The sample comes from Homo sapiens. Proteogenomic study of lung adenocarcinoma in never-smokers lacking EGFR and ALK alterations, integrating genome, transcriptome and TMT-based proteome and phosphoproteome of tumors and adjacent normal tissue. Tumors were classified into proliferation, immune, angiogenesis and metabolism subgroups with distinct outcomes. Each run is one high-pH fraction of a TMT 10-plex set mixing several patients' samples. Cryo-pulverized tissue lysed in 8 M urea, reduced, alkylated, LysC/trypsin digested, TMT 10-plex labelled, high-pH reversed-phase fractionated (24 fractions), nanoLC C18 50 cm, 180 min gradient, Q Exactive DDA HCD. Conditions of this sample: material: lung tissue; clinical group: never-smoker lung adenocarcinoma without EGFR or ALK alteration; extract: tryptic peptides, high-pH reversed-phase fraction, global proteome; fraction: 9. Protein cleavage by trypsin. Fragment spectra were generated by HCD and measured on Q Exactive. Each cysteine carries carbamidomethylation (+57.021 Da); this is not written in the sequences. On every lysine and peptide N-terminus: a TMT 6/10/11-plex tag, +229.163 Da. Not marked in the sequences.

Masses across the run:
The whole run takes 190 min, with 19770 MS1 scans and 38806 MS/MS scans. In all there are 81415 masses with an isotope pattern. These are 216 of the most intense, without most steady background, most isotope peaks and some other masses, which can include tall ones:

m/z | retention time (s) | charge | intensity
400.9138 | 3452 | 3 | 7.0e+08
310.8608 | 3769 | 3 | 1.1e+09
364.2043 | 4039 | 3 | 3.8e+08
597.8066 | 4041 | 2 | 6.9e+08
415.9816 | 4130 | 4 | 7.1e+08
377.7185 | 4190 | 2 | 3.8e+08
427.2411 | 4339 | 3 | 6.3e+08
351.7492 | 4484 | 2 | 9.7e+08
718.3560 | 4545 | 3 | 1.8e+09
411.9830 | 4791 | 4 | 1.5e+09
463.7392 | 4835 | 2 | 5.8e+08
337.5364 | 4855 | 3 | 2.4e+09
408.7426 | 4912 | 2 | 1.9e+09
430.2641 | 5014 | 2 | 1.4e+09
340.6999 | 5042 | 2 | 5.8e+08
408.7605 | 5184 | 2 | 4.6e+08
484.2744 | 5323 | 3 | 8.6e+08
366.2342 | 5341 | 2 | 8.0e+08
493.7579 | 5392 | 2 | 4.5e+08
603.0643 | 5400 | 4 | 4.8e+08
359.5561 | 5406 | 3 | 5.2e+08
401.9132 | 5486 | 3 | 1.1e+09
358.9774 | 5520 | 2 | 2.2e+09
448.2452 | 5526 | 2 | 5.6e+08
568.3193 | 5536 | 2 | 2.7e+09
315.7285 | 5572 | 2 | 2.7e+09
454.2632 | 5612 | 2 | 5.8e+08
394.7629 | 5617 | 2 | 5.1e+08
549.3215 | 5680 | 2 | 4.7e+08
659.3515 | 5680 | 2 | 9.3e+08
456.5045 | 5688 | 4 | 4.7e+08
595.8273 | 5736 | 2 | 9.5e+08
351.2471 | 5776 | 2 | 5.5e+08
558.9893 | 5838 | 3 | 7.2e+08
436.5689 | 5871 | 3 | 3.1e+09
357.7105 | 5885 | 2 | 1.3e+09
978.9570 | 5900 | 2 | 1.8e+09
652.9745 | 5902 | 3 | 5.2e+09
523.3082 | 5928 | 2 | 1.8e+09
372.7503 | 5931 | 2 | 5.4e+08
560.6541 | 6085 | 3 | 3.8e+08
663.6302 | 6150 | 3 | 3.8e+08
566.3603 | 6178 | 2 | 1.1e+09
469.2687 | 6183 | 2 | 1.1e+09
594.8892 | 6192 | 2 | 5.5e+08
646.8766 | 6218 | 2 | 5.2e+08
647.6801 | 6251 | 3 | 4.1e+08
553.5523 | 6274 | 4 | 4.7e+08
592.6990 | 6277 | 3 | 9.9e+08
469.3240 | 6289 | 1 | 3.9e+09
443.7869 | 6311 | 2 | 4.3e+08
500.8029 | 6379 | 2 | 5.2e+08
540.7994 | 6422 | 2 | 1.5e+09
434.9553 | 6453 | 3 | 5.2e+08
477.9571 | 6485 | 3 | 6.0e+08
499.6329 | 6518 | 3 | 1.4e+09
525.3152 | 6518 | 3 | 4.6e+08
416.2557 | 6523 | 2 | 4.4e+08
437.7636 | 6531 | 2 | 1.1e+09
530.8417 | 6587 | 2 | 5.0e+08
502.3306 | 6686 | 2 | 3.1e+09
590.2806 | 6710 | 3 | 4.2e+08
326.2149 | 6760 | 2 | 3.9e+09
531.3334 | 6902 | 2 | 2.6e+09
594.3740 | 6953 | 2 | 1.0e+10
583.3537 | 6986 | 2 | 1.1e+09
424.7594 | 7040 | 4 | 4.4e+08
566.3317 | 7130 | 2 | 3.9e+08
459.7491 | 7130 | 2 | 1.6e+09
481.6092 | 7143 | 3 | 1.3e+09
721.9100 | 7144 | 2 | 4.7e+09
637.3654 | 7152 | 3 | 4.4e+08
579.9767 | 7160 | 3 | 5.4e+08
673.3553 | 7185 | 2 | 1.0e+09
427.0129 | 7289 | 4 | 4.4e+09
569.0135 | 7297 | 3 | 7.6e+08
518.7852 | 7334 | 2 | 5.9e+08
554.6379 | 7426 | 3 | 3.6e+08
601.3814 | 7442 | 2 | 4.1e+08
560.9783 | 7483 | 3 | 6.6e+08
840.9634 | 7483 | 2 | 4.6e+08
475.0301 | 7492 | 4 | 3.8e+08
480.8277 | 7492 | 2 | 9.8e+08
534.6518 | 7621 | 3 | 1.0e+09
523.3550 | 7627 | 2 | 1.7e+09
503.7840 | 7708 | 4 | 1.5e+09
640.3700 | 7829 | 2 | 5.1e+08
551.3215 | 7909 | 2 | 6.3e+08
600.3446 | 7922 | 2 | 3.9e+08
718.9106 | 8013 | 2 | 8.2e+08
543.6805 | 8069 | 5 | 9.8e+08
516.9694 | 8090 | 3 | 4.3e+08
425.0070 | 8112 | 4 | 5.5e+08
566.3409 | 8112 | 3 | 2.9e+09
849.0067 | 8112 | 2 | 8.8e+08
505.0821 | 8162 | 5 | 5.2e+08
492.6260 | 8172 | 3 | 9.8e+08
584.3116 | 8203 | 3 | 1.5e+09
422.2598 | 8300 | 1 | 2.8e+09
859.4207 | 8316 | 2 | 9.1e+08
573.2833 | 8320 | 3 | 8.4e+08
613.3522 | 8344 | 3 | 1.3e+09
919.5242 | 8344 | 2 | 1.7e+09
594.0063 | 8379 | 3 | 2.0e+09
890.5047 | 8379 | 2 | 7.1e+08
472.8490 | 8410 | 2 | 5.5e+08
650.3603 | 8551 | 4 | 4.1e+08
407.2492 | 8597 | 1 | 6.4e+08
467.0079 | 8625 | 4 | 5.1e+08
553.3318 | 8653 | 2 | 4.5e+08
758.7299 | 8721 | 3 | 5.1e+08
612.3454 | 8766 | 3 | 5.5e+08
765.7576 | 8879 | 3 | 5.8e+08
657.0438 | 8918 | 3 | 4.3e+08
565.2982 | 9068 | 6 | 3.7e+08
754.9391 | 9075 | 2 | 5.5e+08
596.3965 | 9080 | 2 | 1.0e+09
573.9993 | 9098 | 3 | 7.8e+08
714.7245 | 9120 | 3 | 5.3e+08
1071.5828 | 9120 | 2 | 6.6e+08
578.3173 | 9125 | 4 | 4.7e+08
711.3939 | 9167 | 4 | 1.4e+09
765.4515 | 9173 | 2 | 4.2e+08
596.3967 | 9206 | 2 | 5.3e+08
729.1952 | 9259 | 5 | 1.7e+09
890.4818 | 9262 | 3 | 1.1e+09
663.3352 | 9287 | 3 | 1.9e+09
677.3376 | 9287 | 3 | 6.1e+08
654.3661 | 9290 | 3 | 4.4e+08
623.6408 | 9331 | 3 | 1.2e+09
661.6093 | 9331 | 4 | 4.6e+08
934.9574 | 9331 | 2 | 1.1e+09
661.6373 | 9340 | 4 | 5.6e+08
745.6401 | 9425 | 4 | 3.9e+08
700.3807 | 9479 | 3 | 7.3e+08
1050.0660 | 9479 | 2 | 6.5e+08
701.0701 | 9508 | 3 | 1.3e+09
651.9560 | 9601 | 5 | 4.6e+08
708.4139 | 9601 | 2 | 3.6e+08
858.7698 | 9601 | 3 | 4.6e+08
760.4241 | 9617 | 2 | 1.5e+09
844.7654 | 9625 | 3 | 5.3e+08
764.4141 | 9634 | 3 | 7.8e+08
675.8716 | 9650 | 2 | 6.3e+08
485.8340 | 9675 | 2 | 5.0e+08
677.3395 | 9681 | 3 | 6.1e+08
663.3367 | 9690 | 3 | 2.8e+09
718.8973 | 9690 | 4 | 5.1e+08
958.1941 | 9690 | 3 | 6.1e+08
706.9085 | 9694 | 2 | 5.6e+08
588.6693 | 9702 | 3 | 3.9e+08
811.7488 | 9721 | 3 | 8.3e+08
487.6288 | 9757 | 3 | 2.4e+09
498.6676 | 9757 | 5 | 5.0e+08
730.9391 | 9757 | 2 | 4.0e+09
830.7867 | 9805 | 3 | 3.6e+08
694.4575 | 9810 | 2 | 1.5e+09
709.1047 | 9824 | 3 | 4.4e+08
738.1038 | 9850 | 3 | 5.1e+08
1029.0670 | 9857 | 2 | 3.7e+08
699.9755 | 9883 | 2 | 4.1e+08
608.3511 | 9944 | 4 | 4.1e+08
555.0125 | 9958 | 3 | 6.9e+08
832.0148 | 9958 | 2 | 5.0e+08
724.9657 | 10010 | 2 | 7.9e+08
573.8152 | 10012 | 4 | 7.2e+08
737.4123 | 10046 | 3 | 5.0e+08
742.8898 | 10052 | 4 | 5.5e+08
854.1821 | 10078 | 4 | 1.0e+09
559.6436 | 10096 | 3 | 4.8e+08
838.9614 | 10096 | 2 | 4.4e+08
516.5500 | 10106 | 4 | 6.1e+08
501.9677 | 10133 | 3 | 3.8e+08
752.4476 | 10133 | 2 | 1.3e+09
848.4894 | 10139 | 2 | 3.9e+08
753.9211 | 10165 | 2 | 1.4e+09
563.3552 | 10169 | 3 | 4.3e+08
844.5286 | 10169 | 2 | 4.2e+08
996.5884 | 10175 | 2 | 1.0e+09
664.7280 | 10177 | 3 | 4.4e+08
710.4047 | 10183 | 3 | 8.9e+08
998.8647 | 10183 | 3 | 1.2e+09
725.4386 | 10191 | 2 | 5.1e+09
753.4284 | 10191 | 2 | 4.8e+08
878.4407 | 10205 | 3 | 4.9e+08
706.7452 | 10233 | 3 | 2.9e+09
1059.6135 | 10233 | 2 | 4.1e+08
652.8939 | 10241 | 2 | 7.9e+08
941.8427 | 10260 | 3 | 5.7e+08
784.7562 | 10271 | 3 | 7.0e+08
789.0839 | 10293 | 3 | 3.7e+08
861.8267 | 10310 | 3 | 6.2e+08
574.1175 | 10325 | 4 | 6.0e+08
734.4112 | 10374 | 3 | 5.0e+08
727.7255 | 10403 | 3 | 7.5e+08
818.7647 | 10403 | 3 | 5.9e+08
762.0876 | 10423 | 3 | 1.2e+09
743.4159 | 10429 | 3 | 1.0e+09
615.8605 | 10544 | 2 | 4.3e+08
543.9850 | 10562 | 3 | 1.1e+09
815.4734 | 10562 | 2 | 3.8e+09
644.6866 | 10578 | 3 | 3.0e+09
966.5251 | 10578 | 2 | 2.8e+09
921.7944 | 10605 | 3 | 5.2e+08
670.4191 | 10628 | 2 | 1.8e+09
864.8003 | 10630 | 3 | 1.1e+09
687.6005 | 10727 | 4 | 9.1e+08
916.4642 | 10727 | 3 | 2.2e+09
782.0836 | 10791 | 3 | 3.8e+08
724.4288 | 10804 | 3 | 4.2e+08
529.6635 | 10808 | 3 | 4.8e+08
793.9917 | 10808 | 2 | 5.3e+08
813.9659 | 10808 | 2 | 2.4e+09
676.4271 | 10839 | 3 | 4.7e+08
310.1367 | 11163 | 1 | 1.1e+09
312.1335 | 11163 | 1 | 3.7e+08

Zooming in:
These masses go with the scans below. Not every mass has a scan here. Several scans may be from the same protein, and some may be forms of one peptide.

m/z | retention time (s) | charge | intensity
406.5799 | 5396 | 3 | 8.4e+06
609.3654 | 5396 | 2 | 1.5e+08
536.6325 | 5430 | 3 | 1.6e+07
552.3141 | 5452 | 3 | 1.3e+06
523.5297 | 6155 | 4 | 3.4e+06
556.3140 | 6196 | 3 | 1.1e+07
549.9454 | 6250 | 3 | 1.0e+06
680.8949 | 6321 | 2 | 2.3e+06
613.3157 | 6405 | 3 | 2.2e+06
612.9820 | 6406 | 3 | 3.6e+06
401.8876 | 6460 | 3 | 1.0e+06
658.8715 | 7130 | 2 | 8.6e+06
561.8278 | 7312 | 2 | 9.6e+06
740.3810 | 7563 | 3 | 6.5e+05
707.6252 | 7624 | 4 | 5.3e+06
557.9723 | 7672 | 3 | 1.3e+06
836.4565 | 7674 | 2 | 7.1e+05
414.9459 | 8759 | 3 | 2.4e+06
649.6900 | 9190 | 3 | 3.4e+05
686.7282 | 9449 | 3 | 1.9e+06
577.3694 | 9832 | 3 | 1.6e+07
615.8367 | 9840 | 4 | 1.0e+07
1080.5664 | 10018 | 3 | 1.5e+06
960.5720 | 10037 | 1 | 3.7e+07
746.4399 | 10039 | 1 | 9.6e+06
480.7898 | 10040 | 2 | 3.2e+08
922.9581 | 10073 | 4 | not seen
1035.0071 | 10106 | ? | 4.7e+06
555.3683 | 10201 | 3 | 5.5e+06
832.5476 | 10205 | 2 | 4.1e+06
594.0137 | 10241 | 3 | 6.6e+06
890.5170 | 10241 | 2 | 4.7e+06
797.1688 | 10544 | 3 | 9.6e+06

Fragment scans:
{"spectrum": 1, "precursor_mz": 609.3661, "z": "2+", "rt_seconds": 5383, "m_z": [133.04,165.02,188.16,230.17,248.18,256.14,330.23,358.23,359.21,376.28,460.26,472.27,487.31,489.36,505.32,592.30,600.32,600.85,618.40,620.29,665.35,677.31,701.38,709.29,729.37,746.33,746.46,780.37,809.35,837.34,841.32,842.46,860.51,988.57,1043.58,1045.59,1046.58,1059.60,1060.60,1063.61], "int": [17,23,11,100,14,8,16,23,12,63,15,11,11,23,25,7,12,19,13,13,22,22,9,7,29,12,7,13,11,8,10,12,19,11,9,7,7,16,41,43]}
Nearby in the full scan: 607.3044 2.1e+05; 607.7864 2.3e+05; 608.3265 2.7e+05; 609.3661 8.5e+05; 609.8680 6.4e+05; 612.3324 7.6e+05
Ions assigned: 376.28: y1 +K, 489.36: y2 +I, 618.40: y3 +E, 860.51: y6 +GAN, 358.23: b1 +Q, 600.32: b4 +GAN, 729.37: b5 +E, 842.46: b6 +I, 330.23: a1, 701.38: a5, 600.85: precursor-NH3++, 230.17: tag ion
Candidates:
#1 QGANEIK (confidence 0.80)
Source protein: Homeobox-containing protein 1 (HMBOX1, Q6NT76), if the peptide is right

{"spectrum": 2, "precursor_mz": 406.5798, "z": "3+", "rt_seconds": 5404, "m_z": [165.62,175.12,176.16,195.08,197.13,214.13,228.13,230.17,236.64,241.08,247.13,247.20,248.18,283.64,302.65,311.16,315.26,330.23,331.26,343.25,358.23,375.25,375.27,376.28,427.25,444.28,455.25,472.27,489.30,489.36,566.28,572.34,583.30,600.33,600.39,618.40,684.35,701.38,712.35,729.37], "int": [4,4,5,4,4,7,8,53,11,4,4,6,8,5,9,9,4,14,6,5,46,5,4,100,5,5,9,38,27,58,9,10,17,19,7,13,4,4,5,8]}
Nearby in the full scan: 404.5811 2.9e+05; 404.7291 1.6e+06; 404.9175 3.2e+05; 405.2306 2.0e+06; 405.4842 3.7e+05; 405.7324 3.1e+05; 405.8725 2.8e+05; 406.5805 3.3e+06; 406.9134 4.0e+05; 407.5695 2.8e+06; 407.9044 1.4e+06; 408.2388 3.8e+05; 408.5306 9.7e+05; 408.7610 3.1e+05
Ions assigned: 376.28: y1 +K, 489.36: y2 +I, 618.40: y3 +E, 358.23: b1 +Q, 600.33: b4 +GAN, 729.37: b5 +E, 600.39: y3-H2O, 583.30: b4-NH3, 712.35: b5-NH3, 330.23: a1, 572.34: a4, 701.38: a5, 230.17: tag ion
Candidates:
#1 QGANEIK (confidence 0.95)
Source protein: Homeobox-containing protein 1 (HMBOX1, Q6NT76)

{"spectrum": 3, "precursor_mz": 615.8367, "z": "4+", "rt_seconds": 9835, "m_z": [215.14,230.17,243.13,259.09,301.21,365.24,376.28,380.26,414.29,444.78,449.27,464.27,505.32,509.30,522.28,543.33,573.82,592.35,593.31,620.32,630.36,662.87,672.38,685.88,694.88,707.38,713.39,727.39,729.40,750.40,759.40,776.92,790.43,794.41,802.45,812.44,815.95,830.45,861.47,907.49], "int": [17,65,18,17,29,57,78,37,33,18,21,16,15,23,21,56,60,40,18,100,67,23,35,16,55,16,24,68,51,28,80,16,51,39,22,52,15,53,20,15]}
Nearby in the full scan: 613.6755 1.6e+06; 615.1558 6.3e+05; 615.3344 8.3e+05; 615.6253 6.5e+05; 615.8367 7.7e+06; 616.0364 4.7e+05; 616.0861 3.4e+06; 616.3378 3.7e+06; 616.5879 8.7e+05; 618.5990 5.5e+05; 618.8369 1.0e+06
Ions assigned: 376.28: y1 +K, 380.26: y4++ +VRQ, 444.78: y5++ +E, 509.30: y6++ +E, 573.82: y7++ +E, 630.36: y8++ +I, 694.88: y9++ +E, 759.40: y10++ +E, 815.95: y11++ +L, 301.21: b1 +A, 414.29: b2 +I, 543.33: b3 +E, 672.38: b4 +E, 729.40: b5 +G, 830.45: b6 +T, 685.88: y9-H2O++, 750.40: y10-H2O++, 812.44: b6-H2O, 802.45: a6, 215.14: TL internal, 243.13: IE internal, 259.09: EE internal, 230.17: tag ion
Candidates:
#1 AIEEGTLEEIEEEVRQK (confidence 0.99)
Source protein: SWI/SNF-related matrix-associated actin-dependent regulator of chromatin subfamily A member 4 (SMARCA4, P51532)

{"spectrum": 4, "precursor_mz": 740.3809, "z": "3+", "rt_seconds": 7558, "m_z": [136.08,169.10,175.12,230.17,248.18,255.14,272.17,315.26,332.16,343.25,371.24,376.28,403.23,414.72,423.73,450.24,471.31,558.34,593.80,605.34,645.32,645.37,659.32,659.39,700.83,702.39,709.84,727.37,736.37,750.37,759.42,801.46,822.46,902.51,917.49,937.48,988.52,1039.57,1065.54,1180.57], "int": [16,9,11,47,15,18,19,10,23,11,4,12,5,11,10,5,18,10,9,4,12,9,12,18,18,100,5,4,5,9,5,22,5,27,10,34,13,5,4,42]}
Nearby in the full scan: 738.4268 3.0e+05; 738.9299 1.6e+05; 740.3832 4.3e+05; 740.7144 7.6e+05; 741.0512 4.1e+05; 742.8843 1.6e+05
Ions assigned: 175.12: y1 +R, 272.17: y2 +P, 371.24: y3 +V, 605.34: y5 +AY, 702.39: y6 +P, 801.46: y7 +V, 902.51: y8 +T, 1039.57: y9 +H, 343.25: b1 +I, 471.31: b2 +Q, 558.34: b3 +S, 659.39: b4 +T, 822.46: b5 +Y, 937.48: b6 +D, 1065.54: b7 +Q, 1180.57: b8 +D, 659.32: b9++ +H, 709.84: b10++ +T, 255.14: y2-NH3, 700.83: b10-H2O++, 750.37: b11-H2O++, 315.26: a1, 169.10: PA internal, 332.16: PAY internal, 136.08: Y immonium, 230.17: tag ion
Candidates:
#1 IQSTYDQDHTVPAYVPR (confidence 0.99)
Source protein: Target of Nesh-SH3 (ABI3BP, Q7Z7G0)

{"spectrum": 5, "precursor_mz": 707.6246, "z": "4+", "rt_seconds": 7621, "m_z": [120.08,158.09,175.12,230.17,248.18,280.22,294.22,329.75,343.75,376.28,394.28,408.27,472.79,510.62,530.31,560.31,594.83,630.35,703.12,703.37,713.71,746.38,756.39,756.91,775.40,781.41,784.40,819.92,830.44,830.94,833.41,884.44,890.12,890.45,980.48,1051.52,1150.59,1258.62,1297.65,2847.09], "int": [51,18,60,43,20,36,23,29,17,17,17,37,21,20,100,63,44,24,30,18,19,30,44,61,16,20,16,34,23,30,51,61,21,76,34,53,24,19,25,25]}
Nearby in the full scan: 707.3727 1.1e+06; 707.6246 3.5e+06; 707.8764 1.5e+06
Ions assigned: 175.12: y1 +R, 560.31: y5, 746.38: y7 +GE, 833.41: y8 +S, 980.48: y9 +F, 1051.52: y10 +A, 1150.59: y11 +V, 1297.65: y12 +F, 784.40: y15++ +GGR, 819.92: y16++ +A, 884.44: y17++ +E, 294.22: b1++ +K, 343.75: b2++ +V, 408.27: b3++ +E, 472.79: b4++ +E, 530.31: b5++ +D, 594.83: b6++ +E, 630.35: b7++ +A, 510.62: b10+++ +GGR, 756.39: b17+++, 775.40: b18+++ +G, 158.09: y1-NH3, 756.91: b10-NH3++, 830.44: b11-NH3++, 703.12: precursor-NH3++++, 120.08: F immonium, 230.17: tag ion, 703.37: precursor-NH3++++ 13C, 830.94: b11-NH3++ 13C
Candidates:
#1 KVEEDEAGGRFVAFSGEGQSLR isolated at M+1 (confidence 0.99)
Source protein: Ubiquitin recognition factor in ER-associated degradation protein 1 (UFD1, Q92890)

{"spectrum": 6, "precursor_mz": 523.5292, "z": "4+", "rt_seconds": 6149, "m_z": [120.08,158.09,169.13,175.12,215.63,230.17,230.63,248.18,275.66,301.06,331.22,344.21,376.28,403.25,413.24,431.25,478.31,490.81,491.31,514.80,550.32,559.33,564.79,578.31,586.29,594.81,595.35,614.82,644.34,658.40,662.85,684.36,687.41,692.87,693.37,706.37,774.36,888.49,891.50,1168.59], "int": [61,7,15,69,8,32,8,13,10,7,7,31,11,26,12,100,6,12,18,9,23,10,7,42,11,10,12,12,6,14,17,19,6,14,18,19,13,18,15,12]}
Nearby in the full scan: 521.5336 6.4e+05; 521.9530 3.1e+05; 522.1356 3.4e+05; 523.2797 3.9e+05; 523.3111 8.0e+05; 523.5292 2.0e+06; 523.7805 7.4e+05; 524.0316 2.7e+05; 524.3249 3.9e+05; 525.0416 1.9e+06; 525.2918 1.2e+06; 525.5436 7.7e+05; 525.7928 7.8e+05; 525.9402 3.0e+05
Ions assigned: 175.12: y1 +R, 331.22: y2 +R, 230.63: y3++ +E, 594.81: y9++, 644.34: y10++ +V, 692.87: y11++ +P, 344.21: b1 +N, 431.25: b2 +S, 578.31: b3 +F, 706.37: b4 +Q, 158.09: y1-NH3, 586.29: y9-NH3++, 684.36: y11-NH3++, 413.24: b2-H2O, 403.25: a2, 550.32: a3, 120.08: F immonium, 230.17: tag ion, 693.37: y11++ 13C
Candidates:
#1 NSFQPVNSLREEERR isolated at M+1 (confidence 0.99)
Source protein: RNA-binding protein 5 (RBM5, P52756)

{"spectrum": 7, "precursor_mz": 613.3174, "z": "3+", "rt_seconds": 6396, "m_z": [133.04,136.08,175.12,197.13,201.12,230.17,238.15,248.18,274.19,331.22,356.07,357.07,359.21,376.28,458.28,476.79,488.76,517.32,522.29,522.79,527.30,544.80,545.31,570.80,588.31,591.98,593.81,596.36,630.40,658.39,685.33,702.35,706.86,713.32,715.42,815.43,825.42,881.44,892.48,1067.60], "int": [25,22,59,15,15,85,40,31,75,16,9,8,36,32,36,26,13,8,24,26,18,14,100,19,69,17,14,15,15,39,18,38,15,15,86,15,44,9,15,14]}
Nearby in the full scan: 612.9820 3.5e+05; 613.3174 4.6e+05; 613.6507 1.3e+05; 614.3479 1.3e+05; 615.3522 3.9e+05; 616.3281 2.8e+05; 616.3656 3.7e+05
Ions assigned: 175.12: y1 +R, 274.19: y2 +V, 588.31: y5 +GQE, 702.35: y6 +N, 815.43: y7 +L, 359.21: b1 +E, 458.28: b2 +V, 545.31: b3 +S, 658.39: b4 +L, 715.42: b5 +G, 685.33: y6-NH3, 527.30: b3-H2O, 331.22: a1, 517.32: a3, 630.40: a4, 201.12: SL internal, 133.04: C(cam) immonium, 230.17: tag ion
Candidates:
#1 EVSLGCM[Oxidation]LNGQEVR isolated at M+1 (confidence 0.90)
Source protein: Beta-2-syntrophin (SNTB2, Q13425)

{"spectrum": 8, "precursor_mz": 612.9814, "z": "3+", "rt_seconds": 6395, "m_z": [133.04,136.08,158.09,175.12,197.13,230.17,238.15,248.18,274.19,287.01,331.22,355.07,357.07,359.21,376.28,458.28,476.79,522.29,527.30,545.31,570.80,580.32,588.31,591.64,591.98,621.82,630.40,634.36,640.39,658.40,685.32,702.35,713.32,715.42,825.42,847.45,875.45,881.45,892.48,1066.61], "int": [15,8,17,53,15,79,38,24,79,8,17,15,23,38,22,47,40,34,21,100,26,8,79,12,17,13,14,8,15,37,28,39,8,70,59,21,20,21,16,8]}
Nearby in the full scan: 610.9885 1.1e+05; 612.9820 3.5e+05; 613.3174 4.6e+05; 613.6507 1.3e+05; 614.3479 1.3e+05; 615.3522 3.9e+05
Ions assigned: 175.12: y1 +R, 274.19: y2 +V, 588.31: y5 +GQE, 702.35: y6 +N, 359.21: b1 +E, 458.28: b2 +V, 545.31: b3 +S, 658.40: b4 +L, 715.42: b5 +G, 875.45: b6 +C, 158.09: y1-NH3, 685.32: y6-NH3, 527.30: b3-H2O, 640.39: b4-H2O, 331.22: a1, 630.40: a4, 847.45: a6, 591.64: precursor-CH4SO+++, 133.04: C(cam) immonium, 230.17: tag ion, 591.98: precursor-CH4SO+++ 13C
Candidates:
#1 EVSLGCM[Oxidation]LNGQEVR (confidence 0.90)
Source protein: Beta-2-syntrophin (SNTB2, Q13425)

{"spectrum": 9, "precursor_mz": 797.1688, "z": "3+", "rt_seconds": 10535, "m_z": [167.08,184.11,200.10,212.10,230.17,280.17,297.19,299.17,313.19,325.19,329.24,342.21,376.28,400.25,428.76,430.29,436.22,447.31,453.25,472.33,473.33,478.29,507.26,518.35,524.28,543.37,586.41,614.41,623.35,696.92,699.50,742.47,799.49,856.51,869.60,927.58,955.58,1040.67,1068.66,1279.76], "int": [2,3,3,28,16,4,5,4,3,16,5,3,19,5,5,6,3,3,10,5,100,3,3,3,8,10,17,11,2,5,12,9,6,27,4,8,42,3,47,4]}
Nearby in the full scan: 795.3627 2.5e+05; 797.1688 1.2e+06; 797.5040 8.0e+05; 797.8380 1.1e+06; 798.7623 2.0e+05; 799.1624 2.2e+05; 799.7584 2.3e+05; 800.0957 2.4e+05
Ions assigned: 376.28: y1 +K, 473.33: y2 +P, 586.41: y3 +L, 699.50: y4 +L, 869.60: y6 +AV, 329.24: b1 +V, 430.29: b2 +T, 543.37: b3 +I, 614.41: b4 +A, 742.47: b5 +Q, 799.49: b6 +G, 856.51: b7 +G, 955.58: b8 +V, 1068.66: b9 +L, 1279.76: b11 +PN, 927.58: a8, 1040.67: a9, 184.11: PN-CO internal, 200.10: AQ internal, 212.10: PN internal, 299.17: QAV internal, 313.19: IAQ internal, 325.19: LPN internal, 453.25: PNIQ internal, 524.28: PNIQA internal, 623.35: PNIQAV internal, 230.17: tag ion
Candidates:
#1 VTIAQGGVLPNIQAVLLPK (confidence 0.99)
Source protein: Histone H2A type 1-B/E (H2AC4, P04908) (or a close relative)

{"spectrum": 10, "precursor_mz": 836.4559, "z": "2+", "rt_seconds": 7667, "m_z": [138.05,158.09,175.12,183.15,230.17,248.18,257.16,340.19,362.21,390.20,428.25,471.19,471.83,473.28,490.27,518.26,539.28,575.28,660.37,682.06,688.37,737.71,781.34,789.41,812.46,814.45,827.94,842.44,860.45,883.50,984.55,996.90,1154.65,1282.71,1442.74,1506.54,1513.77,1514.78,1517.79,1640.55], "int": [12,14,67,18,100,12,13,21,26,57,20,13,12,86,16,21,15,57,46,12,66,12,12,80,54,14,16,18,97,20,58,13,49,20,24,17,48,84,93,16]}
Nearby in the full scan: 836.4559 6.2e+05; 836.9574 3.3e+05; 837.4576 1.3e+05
Ions assigned: 175.12: y1 +R, 473.28: y4 +AQV, 812.46: y7 +PIE, 883.50: y8 +A, 984.55: y9 +T, 1154.65: y11 +GI, 1282.71: y12 +Q, 390.20: b1 +C, 518.26: b2 +Q, 575.28: b3 +G, 688.37: b4 +I, 789.41: b5 +T, 860.45: b6 +A, 158.09: y1-NH3, 257.16: y2-NH3, 842.44: b6-H2O, 362.21: a1, 490.27: a2, 660.37: a4, 827.94: precursor-NH3++, 340.19: PIE internal, 539.28: PIEAQ internal, 230.17: tag ion
Candidates:
#1 CQGITAPIEAQVR (confidence 0.99)
Source protein: RNA-binding protein 5 (RBM5, P52756)

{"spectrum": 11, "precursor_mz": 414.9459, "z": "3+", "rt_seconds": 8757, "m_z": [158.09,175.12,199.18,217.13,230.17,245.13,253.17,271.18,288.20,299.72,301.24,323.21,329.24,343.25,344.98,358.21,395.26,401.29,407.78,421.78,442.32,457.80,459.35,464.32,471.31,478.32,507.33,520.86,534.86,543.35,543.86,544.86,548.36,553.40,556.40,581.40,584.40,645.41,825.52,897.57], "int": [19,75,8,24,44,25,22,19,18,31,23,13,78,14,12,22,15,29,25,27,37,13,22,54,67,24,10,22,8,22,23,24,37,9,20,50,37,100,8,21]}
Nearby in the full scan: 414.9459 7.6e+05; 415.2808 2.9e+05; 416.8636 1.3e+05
Ions assigned: 175.12: y1 +R, 288.20: y2 +L, 401.29: y3 +L, 548.36: y4 +F, 645.41: y5 +P, 323.21: y5++, 457.80: y7++ +LR, 329.24: b1 +V, 442.32: b2 +L, 299.72: b3++ +R, 421.78: b5++ +PF, 478.32: b6++ +L, 534.86: b7++ +L, 158.09: y1-NH3, 271.18: y2-NH3, 897.57: y7-NH3, 581.40: b3-NH3, 825.52: b5-NH3, 301.24: a1, 217.13: PF-CO internal, 245.13: PF internal, 358.21: PFL internal, 230.17: tag ion
Candidates:
#1 VLRPFLLR (confidence 0.99)
Source protein: SWI/SNF-related matrix-associated actin-dependent regulator of chromatin subfamily A member 4 (SMARCA4, P51532) (or a close relative)

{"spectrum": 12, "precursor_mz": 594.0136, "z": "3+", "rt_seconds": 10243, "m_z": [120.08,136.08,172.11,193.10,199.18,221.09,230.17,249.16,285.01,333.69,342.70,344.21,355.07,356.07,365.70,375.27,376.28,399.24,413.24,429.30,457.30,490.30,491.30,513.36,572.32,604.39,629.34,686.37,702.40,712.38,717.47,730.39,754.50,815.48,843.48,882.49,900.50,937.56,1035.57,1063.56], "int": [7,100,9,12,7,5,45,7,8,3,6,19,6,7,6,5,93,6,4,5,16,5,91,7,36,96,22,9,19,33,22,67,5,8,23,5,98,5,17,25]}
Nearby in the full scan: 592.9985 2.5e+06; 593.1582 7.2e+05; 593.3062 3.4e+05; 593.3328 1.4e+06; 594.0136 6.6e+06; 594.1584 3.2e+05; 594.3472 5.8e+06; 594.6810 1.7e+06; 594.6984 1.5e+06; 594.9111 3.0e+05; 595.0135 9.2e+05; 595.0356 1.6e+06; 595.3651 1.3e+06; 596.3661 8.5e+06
Ions assigned: 376.28: y1 +K, 491.30: y2 +D, 604.39: y3 +L, 717.47: y4 +L, 937.56: y6 +GY, 344.21: b1 +N, 457.30: b2 +L, 572.32: b3 +D, 629.34: b4 +G, 730.39: b5 +T, 843.48: b6 +L, 900.50: b7 +G, 1063.56: b8 +Y, 712.38: b5-H2O, 882.49: b7-H2O, 429.30: a2, 702.40: a5, 815.48: a6, 1035.57: a8, 193.10: GY-CO internal, 221.09: GY internal, 136.08: Y immonium, 230.17: tag ion
Candidates:
#1 NLDGTLGYLLDK (confidence 0.99)
Source protein: Protein zer-1 homolog (ZER1, Q7Z7L7)

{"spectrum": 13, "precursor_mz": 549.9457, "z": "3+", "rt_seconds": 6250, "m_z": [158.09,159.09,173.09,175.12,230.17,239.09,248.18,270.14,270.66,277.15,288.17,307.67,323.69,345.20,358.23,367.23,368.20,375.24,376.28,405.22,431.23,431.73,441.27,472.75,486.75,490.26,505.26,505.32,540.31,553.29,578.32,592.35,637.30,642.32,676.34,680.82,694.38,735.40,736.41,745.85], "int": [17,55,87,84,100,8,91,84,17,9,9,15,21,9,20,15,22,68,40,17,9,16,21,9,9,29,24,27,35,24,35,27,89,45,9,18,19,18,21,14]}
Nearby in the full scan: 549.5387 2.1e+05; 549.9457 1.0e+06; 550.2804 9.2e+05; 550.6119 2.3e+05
Ions assigned: 175.12: y1 +R, 375.24: y3 +SL, 490.26: y4 +D, 676.34: y5 +W, 486.75: b7++, 637.30: b9++ +WD, 680.82: b10++ +S, 158.09: y1-NH3, 540.31: b3-NH3, 270.66: b3-NH3++, 694.38: b5-NH3, 368.20: RGPG internal, 159.09: W immonium, 230.17: tag ion
Candidates:
#1 NRGPGCTWDSLR (confidence 0.90)
Source protein: RISC-loading complex subunit TARBP2 (TARBP2, Q15633)

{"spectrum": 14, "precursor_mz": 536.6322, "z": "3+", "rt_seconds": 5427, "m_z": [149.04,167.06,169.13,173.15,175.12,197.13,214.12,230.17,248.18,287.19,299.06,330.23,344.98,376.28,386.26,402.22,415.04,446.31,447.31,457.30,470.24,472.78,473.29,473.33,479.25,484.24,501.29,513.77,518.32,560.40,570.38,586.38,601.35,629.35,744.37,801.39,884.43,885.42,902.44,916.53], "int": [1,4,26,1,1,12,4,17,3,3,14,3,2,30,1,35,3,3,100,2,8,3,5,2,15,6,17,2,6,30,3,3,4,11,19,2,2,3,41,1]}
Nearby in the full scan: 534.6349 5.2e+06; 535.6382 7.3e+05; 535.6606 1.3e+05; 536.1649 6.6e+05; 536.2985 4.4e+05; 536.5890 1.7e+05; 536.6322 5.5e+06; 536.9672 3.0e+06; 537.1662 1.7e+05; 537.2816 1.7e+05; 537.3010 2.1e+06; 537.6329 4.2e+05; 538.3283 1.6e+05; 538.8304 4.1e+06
Ions assigned: no assignments
Candidates: unknown

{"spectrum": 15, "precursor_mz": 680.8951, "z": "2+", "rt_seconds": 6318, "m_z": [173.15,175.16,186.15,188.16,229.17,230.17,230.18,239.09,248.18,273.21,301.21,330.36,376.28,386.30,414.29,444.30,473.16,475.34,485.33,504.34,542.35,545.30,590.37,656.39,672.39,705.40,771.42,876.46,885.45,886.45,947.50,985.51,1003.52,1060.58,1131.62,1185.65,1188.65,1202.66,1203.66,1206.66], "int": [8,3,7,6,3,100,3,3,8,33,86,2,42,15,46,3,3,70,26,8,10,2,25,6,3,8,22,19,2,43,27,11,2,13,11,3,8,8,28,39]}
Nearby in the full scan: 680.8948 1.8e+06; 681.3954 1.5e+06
Ions assigned: 376.28: y1 +K, 475.34: y2 +V, 590.37: y3 +D, 705.40: y4 +D, 876.46: y6 +GN, 947.50: y7 +A, 1060.58: y8 +I, 301.21: b1 +A, 414.29: b2 +I, 485.33: b3 +A, 542.35: b4 +G, 656.39: b5 +N, 771.42: b6 +D, 886.45: b7 +D, 985.51: b8 +V, 273.21: a1, 386.30: a2, 672.39: precursor-NH3++, 230.17: tag ion
Candidates:
#1 AIAGNDDVK (confidence 0.99)
Source protein: Armadillo repeat-containing protein 6 (ARMC6, Q6NXE6)

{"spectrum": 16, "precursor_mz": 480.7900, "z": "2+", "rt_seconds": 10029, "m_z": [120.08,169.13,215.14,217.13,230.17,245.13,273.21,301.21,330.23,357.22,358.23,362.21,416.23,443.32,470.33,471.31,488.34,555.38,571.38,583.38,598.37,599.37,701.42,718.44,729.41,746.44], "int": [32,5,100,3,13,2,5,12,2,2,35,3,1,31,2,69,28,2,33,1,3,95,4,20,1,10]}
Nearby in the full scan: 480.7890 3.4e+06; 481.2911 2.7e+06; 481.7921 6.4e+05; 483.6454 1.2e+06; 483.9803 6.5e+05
Ions assigned: 215.14: y2 +PV, 362.21: y3 +F, 301.21: b1 +A, 358.23: b2 +G, 471.31: b3 +L, 599.37: b4 +Q, 746.44: b5 +F, 729.41: b5-NH3, 273.21: a1, 330.23: a2, 443.32: a3, 571.38: a4, 718.44: a5, 217.13: FP-CO internal, 245.13: FP internal, 120.08: F immonium, 230.17: tag ion
Candidates:
#1 AGLQFPV (confidence 0.95)
Source protein: Histone H2A type 1-B/E (H2AC4, P04908) (or a close relative)

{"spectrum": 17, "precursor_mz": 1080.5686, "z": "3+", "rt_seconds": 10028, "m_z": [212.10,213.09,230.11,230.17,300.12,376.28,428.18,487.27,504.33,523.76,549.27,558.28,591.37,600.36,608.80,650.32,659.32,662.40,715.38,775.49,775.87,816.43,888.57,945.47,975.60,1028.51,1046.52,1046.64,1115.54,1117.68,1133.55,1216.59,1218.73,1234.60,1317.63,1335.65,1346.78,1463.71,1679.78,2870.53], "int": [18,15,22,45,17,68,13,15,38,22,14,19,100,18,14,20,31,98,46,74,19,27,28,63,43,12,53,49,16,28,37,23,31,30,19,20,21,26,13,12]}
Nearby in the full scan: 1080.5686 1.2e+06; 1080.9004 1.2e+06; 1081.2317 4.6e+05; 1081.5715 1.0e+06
Ions assigned: 376.28: y1 +K, 504.33: y2 +Q, 591.37: y3 +S, 662.40: y4 +A, 775.49: y5 +L, 888.57: y6 +L, 975.60: y7 +S, 1046.64: y8 +A, 1117.68: y9 +A, 1218.73: y10 +T, 1346.78: y11 +Q, 487.27: b2 +EQ, 600.36: b3 +L, 715.38: b4 +D, 816.43: b5 +T, 945.47: b6 +E, 1046.52: b7 +T, 1133.55: b8 +S, 1234.60: b9 +T, 1335.65: b10 +T, 1463.71: b11 +Q, 1679.78: b13 +SE, 1028.51: b7-H2O, 1115.54: b8-H2O, 1216.59: b9-H2O, 1317.63: b10-H2O, 212.10: TQ-H2O internal, 230.11: TQ internal, 230.17: tag ion
Candidates:
#1 EQLDTETSTTQSETIQTAASLLASQK (confidence 0.99)
Source protein: Poly(A) polymerase alpha (PAPOLA, P51003)

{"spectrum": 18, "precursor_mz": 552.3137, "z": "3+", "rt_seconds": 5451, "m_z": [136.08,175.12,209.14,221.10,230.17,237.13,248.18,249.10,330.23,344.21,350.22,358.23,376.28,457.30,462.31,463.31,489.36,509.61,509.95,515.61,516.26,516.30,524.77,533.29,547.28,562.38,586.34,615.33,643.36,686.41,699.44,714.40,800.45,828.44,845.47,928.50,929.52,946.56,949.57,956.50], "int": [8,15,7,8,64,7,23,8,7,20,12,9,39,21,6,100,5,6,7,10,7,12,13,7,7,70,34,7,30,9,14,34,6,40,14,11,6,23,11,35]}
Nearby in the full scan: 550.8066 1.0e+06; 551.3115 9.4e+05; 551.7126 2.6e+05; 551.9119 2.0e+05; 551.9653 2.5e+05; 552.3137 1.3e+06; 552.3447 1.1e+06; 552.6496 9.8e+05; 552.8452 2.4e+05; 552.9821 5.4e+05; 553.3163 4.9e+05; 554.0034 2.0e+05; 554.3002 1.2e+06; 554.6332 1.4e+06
Ions assigned: 376.28: y1 +K, 463.31: y2 +S, 562.38: y3 +V, 699.44: y4 +H, 350.22: y4++, 344.21: b1 +N, 457.30: b2 +L, 586.34: b3 +E, 643.36: b4 +G, 714.40: b5 +A, 828.44: b6 +N, 956.50: b7 +Q, 547.28: b8++ +H, 686.41: a5, 800.45: a6, 928.50: a7, 209.14: HV-CO internal, 237.13: HV internal, 230.17: tag ion
Candidates:
#1 NLEGANQHVSK (confidence 0.99)
Source protein: ATP-dependent RNA helicase DDX42 (DDX42, Q86XP3)

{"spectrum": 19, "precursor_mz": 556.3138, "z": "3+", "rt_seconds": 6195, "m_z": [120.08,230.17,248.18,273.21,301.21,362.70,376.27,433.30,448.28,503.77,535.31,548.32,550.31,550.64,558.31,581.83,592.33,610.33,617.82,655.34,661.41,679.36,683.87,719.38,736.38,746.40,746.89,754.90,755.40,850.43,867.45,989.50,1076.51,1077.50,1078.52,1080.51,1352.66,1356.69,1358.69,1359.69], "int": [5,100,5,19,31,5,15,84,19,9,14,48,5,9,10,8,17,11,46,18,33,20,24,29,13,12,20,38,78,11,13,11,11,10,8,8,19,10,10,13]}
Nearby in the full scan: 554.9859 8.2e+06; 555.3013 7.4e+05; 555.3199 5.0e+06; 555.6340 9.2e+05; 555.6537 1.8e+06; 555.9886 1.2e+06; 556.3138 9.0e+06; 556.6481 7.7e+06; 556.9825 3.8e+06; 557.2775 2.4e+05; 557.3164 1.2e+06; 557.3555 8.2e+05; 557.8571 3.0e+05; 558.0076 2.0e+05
Ions assigned: 376.27: y1 +K, 433.30: y2 +G, 548.32: y3 +D, 661.41: y4 +L, 610.33: y10++, 683.87: y11++ +F, 301.21: b1 +A, 448.28: b2 +F, 535.31: b3 +S, 592.33: b4 +G, 679.36: b5 +S, 736.38: b6 +G, 850.43: b7 +N, 503.77: b8++ +R, 617.82: b10++ +LD, 989.50: b8-NH3, 273.21: a1, 550.31: precursor-H2O+++, 550.64: precursor-NH3+++, 120.08: F immonium, 230.17: tag ion
Candidates:
#1 AFSGSGNRLDGK (confidence 0.99)
Source protein: Ubiquitin recognition factor in ER-associated degradation protein 1 (UFD1, Q92890)

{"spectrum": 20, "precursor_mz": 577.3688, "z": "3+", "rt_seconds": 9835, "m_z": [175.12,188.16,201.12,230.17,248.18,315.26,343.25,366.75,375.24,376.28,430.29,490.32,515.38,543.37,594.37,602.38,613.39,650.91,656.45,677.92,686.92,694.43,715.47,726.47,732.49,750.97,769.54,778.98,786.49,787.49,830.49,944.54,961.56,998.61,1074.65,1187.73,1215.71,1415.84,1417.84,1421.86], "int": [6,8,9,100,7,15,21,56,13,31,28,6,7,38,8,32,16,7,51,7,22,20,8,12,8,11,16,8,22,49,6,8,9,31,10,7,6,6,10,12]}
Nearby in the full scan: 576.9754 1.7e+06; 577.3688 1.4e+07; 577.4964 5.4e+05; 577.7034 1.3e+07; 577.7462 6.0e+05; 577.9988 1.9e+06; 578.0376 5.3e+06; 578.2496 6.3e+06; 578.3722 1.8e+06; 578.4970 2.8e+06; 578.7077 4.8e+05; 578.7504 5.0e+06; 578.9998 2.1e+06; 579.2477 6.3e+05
Ions assigned: 376.28: y1 +K, 732.49: y4 +ISR, 366.75: y4++, 961.56: y6 +ND, 1074.65: y7 +L, 1187.73: y8 +L, 594.37: y8++, 650.91: y9++ +L, 694.43: y10++ +S, 343.25: b1 +L, 430.29: b2 +S, 543.37: b3 +L, 656.45: b4 +L, 769.54: b5 +L, 998.61: b7 +ND, 677.92: b10++ +ISR, 602.38: y3-NH3, 715.47: y4-NH3, 830.49: y5-NH3, 944.54: y6-NH3, 315.26: a1, 515.38: a3, 201.12: SL internal, 230.17: tag ion
Candidates:
#1 LSLLLNDISRK (confidence 0.99)
Source protein: Pachytene checkpoint protein 2 homolog (TRIP13, Q15645)

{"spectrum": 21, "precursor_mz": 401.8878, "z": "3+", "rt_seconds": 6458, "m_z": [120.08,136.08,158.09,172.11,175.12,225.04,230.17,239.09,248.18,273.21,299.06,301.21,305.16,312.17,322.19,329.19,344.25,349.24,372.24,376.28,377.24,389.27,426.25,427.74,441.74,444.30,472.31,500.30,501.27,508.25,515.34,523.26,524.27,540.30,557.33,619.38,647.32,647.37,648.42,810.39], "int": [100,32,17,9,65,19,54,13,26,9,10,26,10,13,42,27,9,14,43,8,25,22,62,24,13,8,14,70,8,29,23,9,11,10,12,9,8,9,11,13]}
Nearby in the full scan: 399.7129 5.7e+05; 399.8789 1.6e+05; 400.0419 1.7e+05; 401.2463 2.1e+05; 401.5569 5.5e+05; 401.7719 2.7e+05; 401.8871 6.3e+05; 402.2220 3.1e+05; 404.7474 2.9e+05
Ions assigned: 175.12: y1 +R, 322.19: y2 +F, 508.25: y4 +GE, 377.24: b1 +F, 540.30: b2 +Y, 441.74: b5++ +RGE, 158.09: y1-NH3, 305.16: y2-NH3, 647.32: y5-NH3, 810.39: y6-NH3, 349.24: a1, 120.08: F immonium, 136.08: Y immonium, 230.17: tag ion
Candidates:
#1 FYRGEFR (confidence 0.99)
Source protein: NAD kinase 2, mitochondrial (NADK2, Q4G0N4)

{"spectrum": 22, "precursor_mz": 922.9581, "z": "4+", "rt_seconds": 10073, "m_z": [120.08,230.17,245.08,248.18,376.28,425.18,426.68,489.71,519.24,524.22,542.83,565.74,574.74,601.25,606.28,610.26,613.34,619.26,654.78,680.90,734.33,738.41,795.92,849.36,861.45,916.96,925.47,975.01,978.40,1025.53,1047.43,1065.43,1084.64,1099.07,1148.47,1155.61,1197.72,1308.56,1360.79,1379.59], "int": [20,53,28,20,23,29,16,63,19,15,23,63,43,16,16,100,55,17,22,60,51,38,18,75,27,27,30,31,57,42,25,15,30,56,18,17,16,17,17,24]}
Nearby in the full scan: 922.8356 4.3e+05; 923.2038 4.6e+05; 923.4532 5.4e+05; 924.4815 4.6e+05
Ions assigned: 613.34: y5, 1084.64: y8 +GGK, 542.83: y8++, 1197.72: y9 +L, 1360.79: y10 +Y, 680.90: y10++, 738.41: y11++ +D, 795.92: y12++ +D, 861.45: y13++ +M, 925.47: y14++ +Q, 975.01: y15++ +V, 1025.53: y16++ +T, 1099.07: y17++ +F, 1155.61: y18++ +I, 519.24: b2 +EC, 606.28: b3 +S, 734.33: b4 +Q, 849.36: b5 +D, 978.40: b6 +E, 1065.43: b7 +S, 1308.56: b10 +TAA, 1379.59: b11 +A, 916.96: y14-NH3++, 1047.43: b7-H2O, 1148.47: b8-H2O, 245.08: DE internal, 120.08: F immonium, 230.17: tag ion
Candidates:
#1 ECSQDESTAAAIFTVQMDDYLGGKPVQNR (confidence 0.99)
Source protein: Scinderin (SCIN, Q9Y6U3)

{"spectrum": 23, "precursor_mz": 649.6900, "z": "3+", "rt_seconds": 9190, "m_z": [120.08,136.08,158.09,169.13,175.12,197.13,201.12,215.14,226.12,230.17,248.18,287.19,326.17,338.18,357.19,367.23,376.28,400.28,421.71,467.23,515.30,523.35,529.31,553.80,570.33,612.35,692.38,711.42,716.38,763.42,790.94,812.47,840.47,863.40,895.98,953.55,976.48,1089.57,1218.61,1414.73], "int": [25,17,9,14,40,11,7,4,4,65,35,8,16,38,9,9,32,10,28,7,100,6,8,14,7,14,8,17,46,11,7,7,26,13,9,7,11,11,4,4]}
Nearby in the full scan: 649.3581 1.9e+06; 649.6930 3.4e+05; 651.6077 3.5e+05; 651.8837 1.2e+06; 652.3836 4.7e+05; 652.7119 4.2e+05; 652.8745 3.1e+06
Ions assigned: 175.12: y1 +R, 338.18: y2 +Y, 467.23: y3 +E, 553.80: y8++, 716.38: y11++ +PVE, 287.19: b1 +G, 400.28: b2 +L, 515.30: b3 +D, 612.35: b4 +P, 711.42: b5 +V, 840.47: b6 +E, 953.55: b7 +I, 158.09: y1-NH3, 863.40: y6-NH3, 976.48: y7-NH3, 1089.57: y8-NH3, 1218.61: y9-NH3, 1414.73: y11-NH3, 812.47: a6, 169.13: PV-CO internal, 197.13: PV internal, 326.17: LDP internal, 136.08: Y immonium, 230.17: tag ion
Candidates:
#1 GLDPVEILQEREYR isolated at M+1 (confidence 0.99)
Source protein: SWI/SNF-related matrix-associated actin-dependent regulator of chromatin subfamily A member 4 (SMARCA4, P51532) (or a close relative)

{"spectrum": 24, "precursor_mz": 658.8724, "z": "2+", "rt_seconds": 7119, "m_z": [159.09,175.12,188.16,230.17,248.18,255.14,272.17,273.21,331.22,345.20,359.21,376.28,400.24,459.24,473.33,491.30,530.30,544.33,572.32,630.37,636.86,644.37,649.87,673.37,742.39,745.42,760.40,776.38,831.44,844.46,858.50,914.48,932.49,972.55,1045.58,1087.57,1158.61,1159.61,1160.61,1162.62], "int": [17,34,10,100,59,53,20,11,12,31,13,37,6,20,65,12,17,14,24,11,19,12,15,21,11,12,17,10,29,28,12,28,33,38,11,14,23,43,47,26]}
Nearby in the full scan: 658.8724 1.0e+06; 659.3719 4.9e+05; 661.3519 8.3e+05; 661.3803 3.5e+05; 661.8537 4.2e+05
Ions assigned: 175.12: y1 +R, 272.17: y2 +P, 644.37: y6, 745.42: y7 +T, 858.50: y8 +L, 972.55: y9 +N, 345.20: b1 +D, 459.24: b2 +N, 572.32: b3 +L, 673.37: b4 +T, 760.40: b5 +S, 831.44: b6 +A, 932.49: b7 +T, 1045.58: b8 +L, 255.14: y2-NH3, 742.39: b5-H2O, 914.48: b7-H2O, 544.33: a3, 649.87: precursor-H2O++, 230.17: tag ion
Candidates:
#1 DNLTSATLPR (confidence 0.99)
Source protein: RelA-associated inhibitor (PPP1R13L, Q8WUF5)

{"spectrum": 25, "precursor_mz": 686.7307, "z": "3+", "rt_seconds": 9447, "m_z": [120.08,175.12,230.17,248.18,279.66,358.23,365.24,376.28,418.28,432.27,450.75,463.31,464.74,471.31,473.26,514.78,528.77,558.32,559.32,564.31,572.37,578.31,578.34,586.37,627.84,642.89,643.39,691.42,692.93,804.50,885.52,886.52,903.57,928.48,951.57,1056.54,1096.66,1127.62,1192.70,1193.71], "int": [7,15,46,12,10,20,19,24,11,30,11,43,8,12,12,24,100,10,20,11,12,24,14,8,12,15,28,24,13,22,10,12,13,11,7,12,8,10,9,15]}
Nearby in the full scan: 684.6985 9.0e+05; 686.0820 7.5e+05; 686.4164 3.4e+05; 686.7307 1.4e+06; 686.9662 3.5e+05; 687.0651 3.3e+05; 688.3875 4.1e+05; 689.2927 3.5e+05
Ions assigned: 376.28: y1 +K, 463.31: y2 +S, 578.34: y3 +D, 691.42: y4 +L, 804.50: y5 +L, 903.57: y6 +V, 558.32: b3 +RGD, 279.66: b3++, 928.48: b6 +SPW, 464.74: b6++, 1056.54: b7 +Q, 528.77: b7++, 578.31: b8++ +V, 627.84: b9++ +V, 230.17: tag ion
Candidates:
#1 RGDSPWQVVLLDSK (confidence 0.99)
Source protein: Vitamin K-dependent protein C (PROC, P04070)

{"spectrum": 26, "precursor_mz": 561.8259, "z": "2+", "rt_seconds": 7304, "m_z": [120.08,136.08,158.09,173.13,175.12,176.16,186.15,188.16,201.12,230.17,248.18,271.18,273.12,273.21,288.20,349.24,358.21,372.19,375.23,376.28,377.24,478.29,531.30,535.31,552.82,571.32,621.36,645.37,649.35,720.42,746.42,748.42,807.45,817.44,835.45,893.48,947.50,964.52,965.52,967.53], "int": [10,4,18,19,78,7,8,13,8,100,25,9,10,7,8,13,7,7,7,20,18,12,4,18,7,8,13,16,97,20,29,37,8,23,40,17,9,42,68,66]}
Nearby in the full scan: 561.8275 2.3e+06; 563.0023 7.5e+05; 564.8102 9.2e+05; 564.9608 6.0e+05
Ions assigned: 175.12: y1 +R, 288.20: y2 +I, 375.23: y3 +S, 645.37: y6 +GNV, 746.42: y7 +T, 377.24: b1 +F, 478.29: b2 +T, 535.31: b3 +G, 649.35: b4 +N, 748.42: b5 +V, 835.45: b6 +S, 158.09: y1-NH3, 271.18: y2-NH3, 358.21: y3-NH3, 571.32: y5-NH3, 817.44: b6-H2O, 349.24: a1, 621.36: a4, 720.42: a5, 807.45: a6, 552.82: precursor-H2O++, 173.13: SI-CO internal, 201.12: SI internal, 273.12: TGN internal, 372.19: TGNV internal, 120.08: F immonium, 230.17: tag ion
Candidates:
#1 FTGNVSIR (confidence 0.99)
Source protein: Small ribosomal subunit protein uS17 (RPS11, P62280)

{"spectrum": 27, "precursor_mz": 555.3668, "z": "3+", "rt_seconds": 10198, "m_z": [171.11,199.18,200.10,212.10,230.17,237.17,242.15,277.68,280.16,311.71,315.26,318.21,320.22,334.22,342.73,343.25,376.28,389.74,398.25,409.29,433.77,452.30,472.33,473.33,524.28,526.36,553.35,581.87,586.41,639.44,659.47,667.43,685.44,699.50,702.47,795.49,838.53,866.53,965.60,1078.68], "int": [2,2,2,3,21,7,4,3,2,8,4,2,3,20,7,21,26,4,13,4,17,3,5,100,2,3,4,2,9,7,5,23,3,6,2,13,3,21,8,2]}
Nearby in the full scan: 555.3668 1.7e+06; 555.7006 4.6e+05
Compared with scan 9, the neutral mass is about 725.41 Da lighter. Shared peaks include that scan's y1, y2, y3 and y4. Moved by the same mass: scan 9's b9 to 343.25 (b1 here).
Ions assigned: 376.28: y1 +K, 473.33: y2 +P, 237.17: y2++, 586.41: y3 +L, 699.50: y4 +L, 343.25: b1 +L, 667.43: b4 +PNI, 795.49: b5 +Q, 866.53: b6 +A, 965.60: b7 +V, 1078.68: b8 +L, 315.26: a1, 526.36: a3, 639.44: a4, 838.53: a6, 171.11: AV internal, 200.10: QA internal, 212.10: PN internal, 242.15: IQ internal, 524.28: PNIQA internal, 230.17: tag ion
Candidates:
#1 LPNIQAVLLPK (confidence 0.99)
Source protein: Histone H2A type 1-B/E (H2AC4, P04908) (or a close relative)

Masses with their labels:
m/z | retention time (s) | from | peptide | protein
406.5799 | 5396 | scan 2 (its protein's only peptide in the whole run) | QGANEIK | HMBOX1 (rests on one peptide)
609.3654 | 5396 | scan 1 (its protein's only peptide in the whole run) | QGANEIK (uncertain) | HMBOX1, if the peptide is right (rests on one peptide)
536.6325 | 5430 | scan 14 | unknown | -
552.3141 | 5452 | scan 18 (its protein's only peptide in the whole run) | NLEGANQHVSK | DDX42 (rests on one peptide)
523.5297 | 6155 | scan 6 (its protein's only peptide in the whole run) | NSFQPVNSLREEERR isolated at M+1 | RBM5 (rests on one peptide)
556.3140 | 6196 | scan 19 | AFSGSGNRLDGK | UFD1
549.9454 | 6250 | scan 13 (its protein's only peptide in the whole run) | NRGPGCTWDSLR | TARBP2 (rests on one peptide)
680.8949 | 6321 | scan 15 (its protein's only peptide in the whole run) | AIAGNDDVK | ARMC6 (rests on one peptide)
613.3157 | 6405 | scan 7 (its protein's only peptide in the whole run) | EVSLGCM[Oxidation]LNGQEVR isolated at M+1 | SNTB2 (rests on one peptide)
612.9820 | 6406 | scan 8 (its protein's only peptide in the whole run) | EVSLGCM[Oxidation]LNGQEVR | SNTB2 (rests on one peptide)
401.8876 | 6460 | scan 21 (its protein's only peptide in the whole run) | FYRGEFR | NADK2 (rests on one peptide)
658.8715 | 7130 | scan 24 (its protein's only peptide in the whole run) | DNLTSATLPR | PPP1R13L (rests on one peptide)
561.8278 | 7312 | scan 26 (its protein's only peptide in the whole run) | FTGNVSIR | RPS11 (rests on one peptide)
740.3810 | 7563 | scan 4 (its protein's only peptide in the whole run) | IQSTYDQDHTVPAYVPR | ABI3BP (rests on one peptide)
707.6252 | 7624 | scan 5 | KVEEDEAGGRFVAFSGEGQSLR isolated at M+1 | UFD1
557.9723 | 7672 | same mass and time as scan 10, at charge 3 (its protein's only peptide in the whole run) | CQGITAPIEAQVR | RBM5 (rests on one peptide)
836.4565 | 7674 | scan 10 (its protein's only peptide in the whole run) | CQGITAPIEAQVR | RBM5 (rests on one peptide)
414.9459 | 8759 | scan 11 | VLRPFLLR | SMARCA4 (or a close relative)
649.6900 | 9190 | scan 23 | GLDPVEILQEREYR isolated at M+1 | SMARCA4 (or a close relative)
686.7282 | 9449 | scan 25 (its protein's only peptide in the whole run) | RGDSPWQVVLLDSK | PROC (rests on one peptide)
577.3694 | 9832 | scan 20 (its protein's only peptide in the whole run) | LSLLLNDISRK | TRIP13 (rests on one peptide)
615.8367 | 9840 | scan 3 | AIEEGTLEEIEEEVRQK | SMARCA4
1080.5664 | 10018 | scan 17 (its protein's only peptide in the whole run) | EQLDTETSTTQSETIQTAASLLASQK | PAPOLA (rests on one peptide)
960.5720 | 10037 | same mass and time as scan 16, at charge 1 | AGLQFPV | H2AC4 (or a close relative)
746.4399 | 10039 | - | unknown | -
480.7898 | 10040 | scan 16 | AGLQFPV | H2AC4 (or a close relative)
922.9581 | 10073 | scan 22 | ECSQDESTAAAIFTVQMDDYLGGKPVQNR | SCIN
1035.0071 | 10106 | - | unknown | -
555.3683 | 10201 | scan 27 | LPNIQAVLLPK | H2AC4 (or a close relative)
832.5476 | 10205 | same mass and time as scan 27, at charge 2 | LPNIQAVLLPK | H2AC4 (or a close relative)
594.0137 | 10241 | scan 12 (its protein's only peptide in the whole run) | NLDGTLGYLLDK | ZER1 (rests on one peptide)
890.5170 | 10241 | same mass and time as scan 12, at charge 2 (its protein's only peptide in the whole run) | NLDGTLGYLLDK | ZER1 (rests on one peptide)
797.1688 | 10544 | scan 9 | VTIAQGGVLPNIQAVLLPK | H2AC4 (or a close relative)

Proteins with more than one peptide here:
- Scans 3, 11 and 23: 3 peptides of SWI/SNF-related matrix-associated actin-dependent regulator of chromatin subfamily A member 4 (SMARCA4, P51532). These scans cover residues 360-373, 971-978 and 1391-1407 of its 1647 residues. 2 of the peptides could also come from a close relative.
- Scans 5 and 19: 2 peptides of Ubiquitin recognition factor in ER-associated degradation protein 1 (UFD1, Q92890). These scans cover residues 227-238 and 280-301 of its 307 residues.
- Scans 6 and 10: 2 peptides of RNA-binding protein 5 (RBM5, P52756). These scans cover residues 560-574 and 766-778 of its 815 residues.
- Scans 9, 16 and 27: 3 peptides of Histone H2A type 1-B/E (H2AC4, P04908). These scans cover residues 22-28 and 101-119 of its 130 residues. Each could also come from a close relative.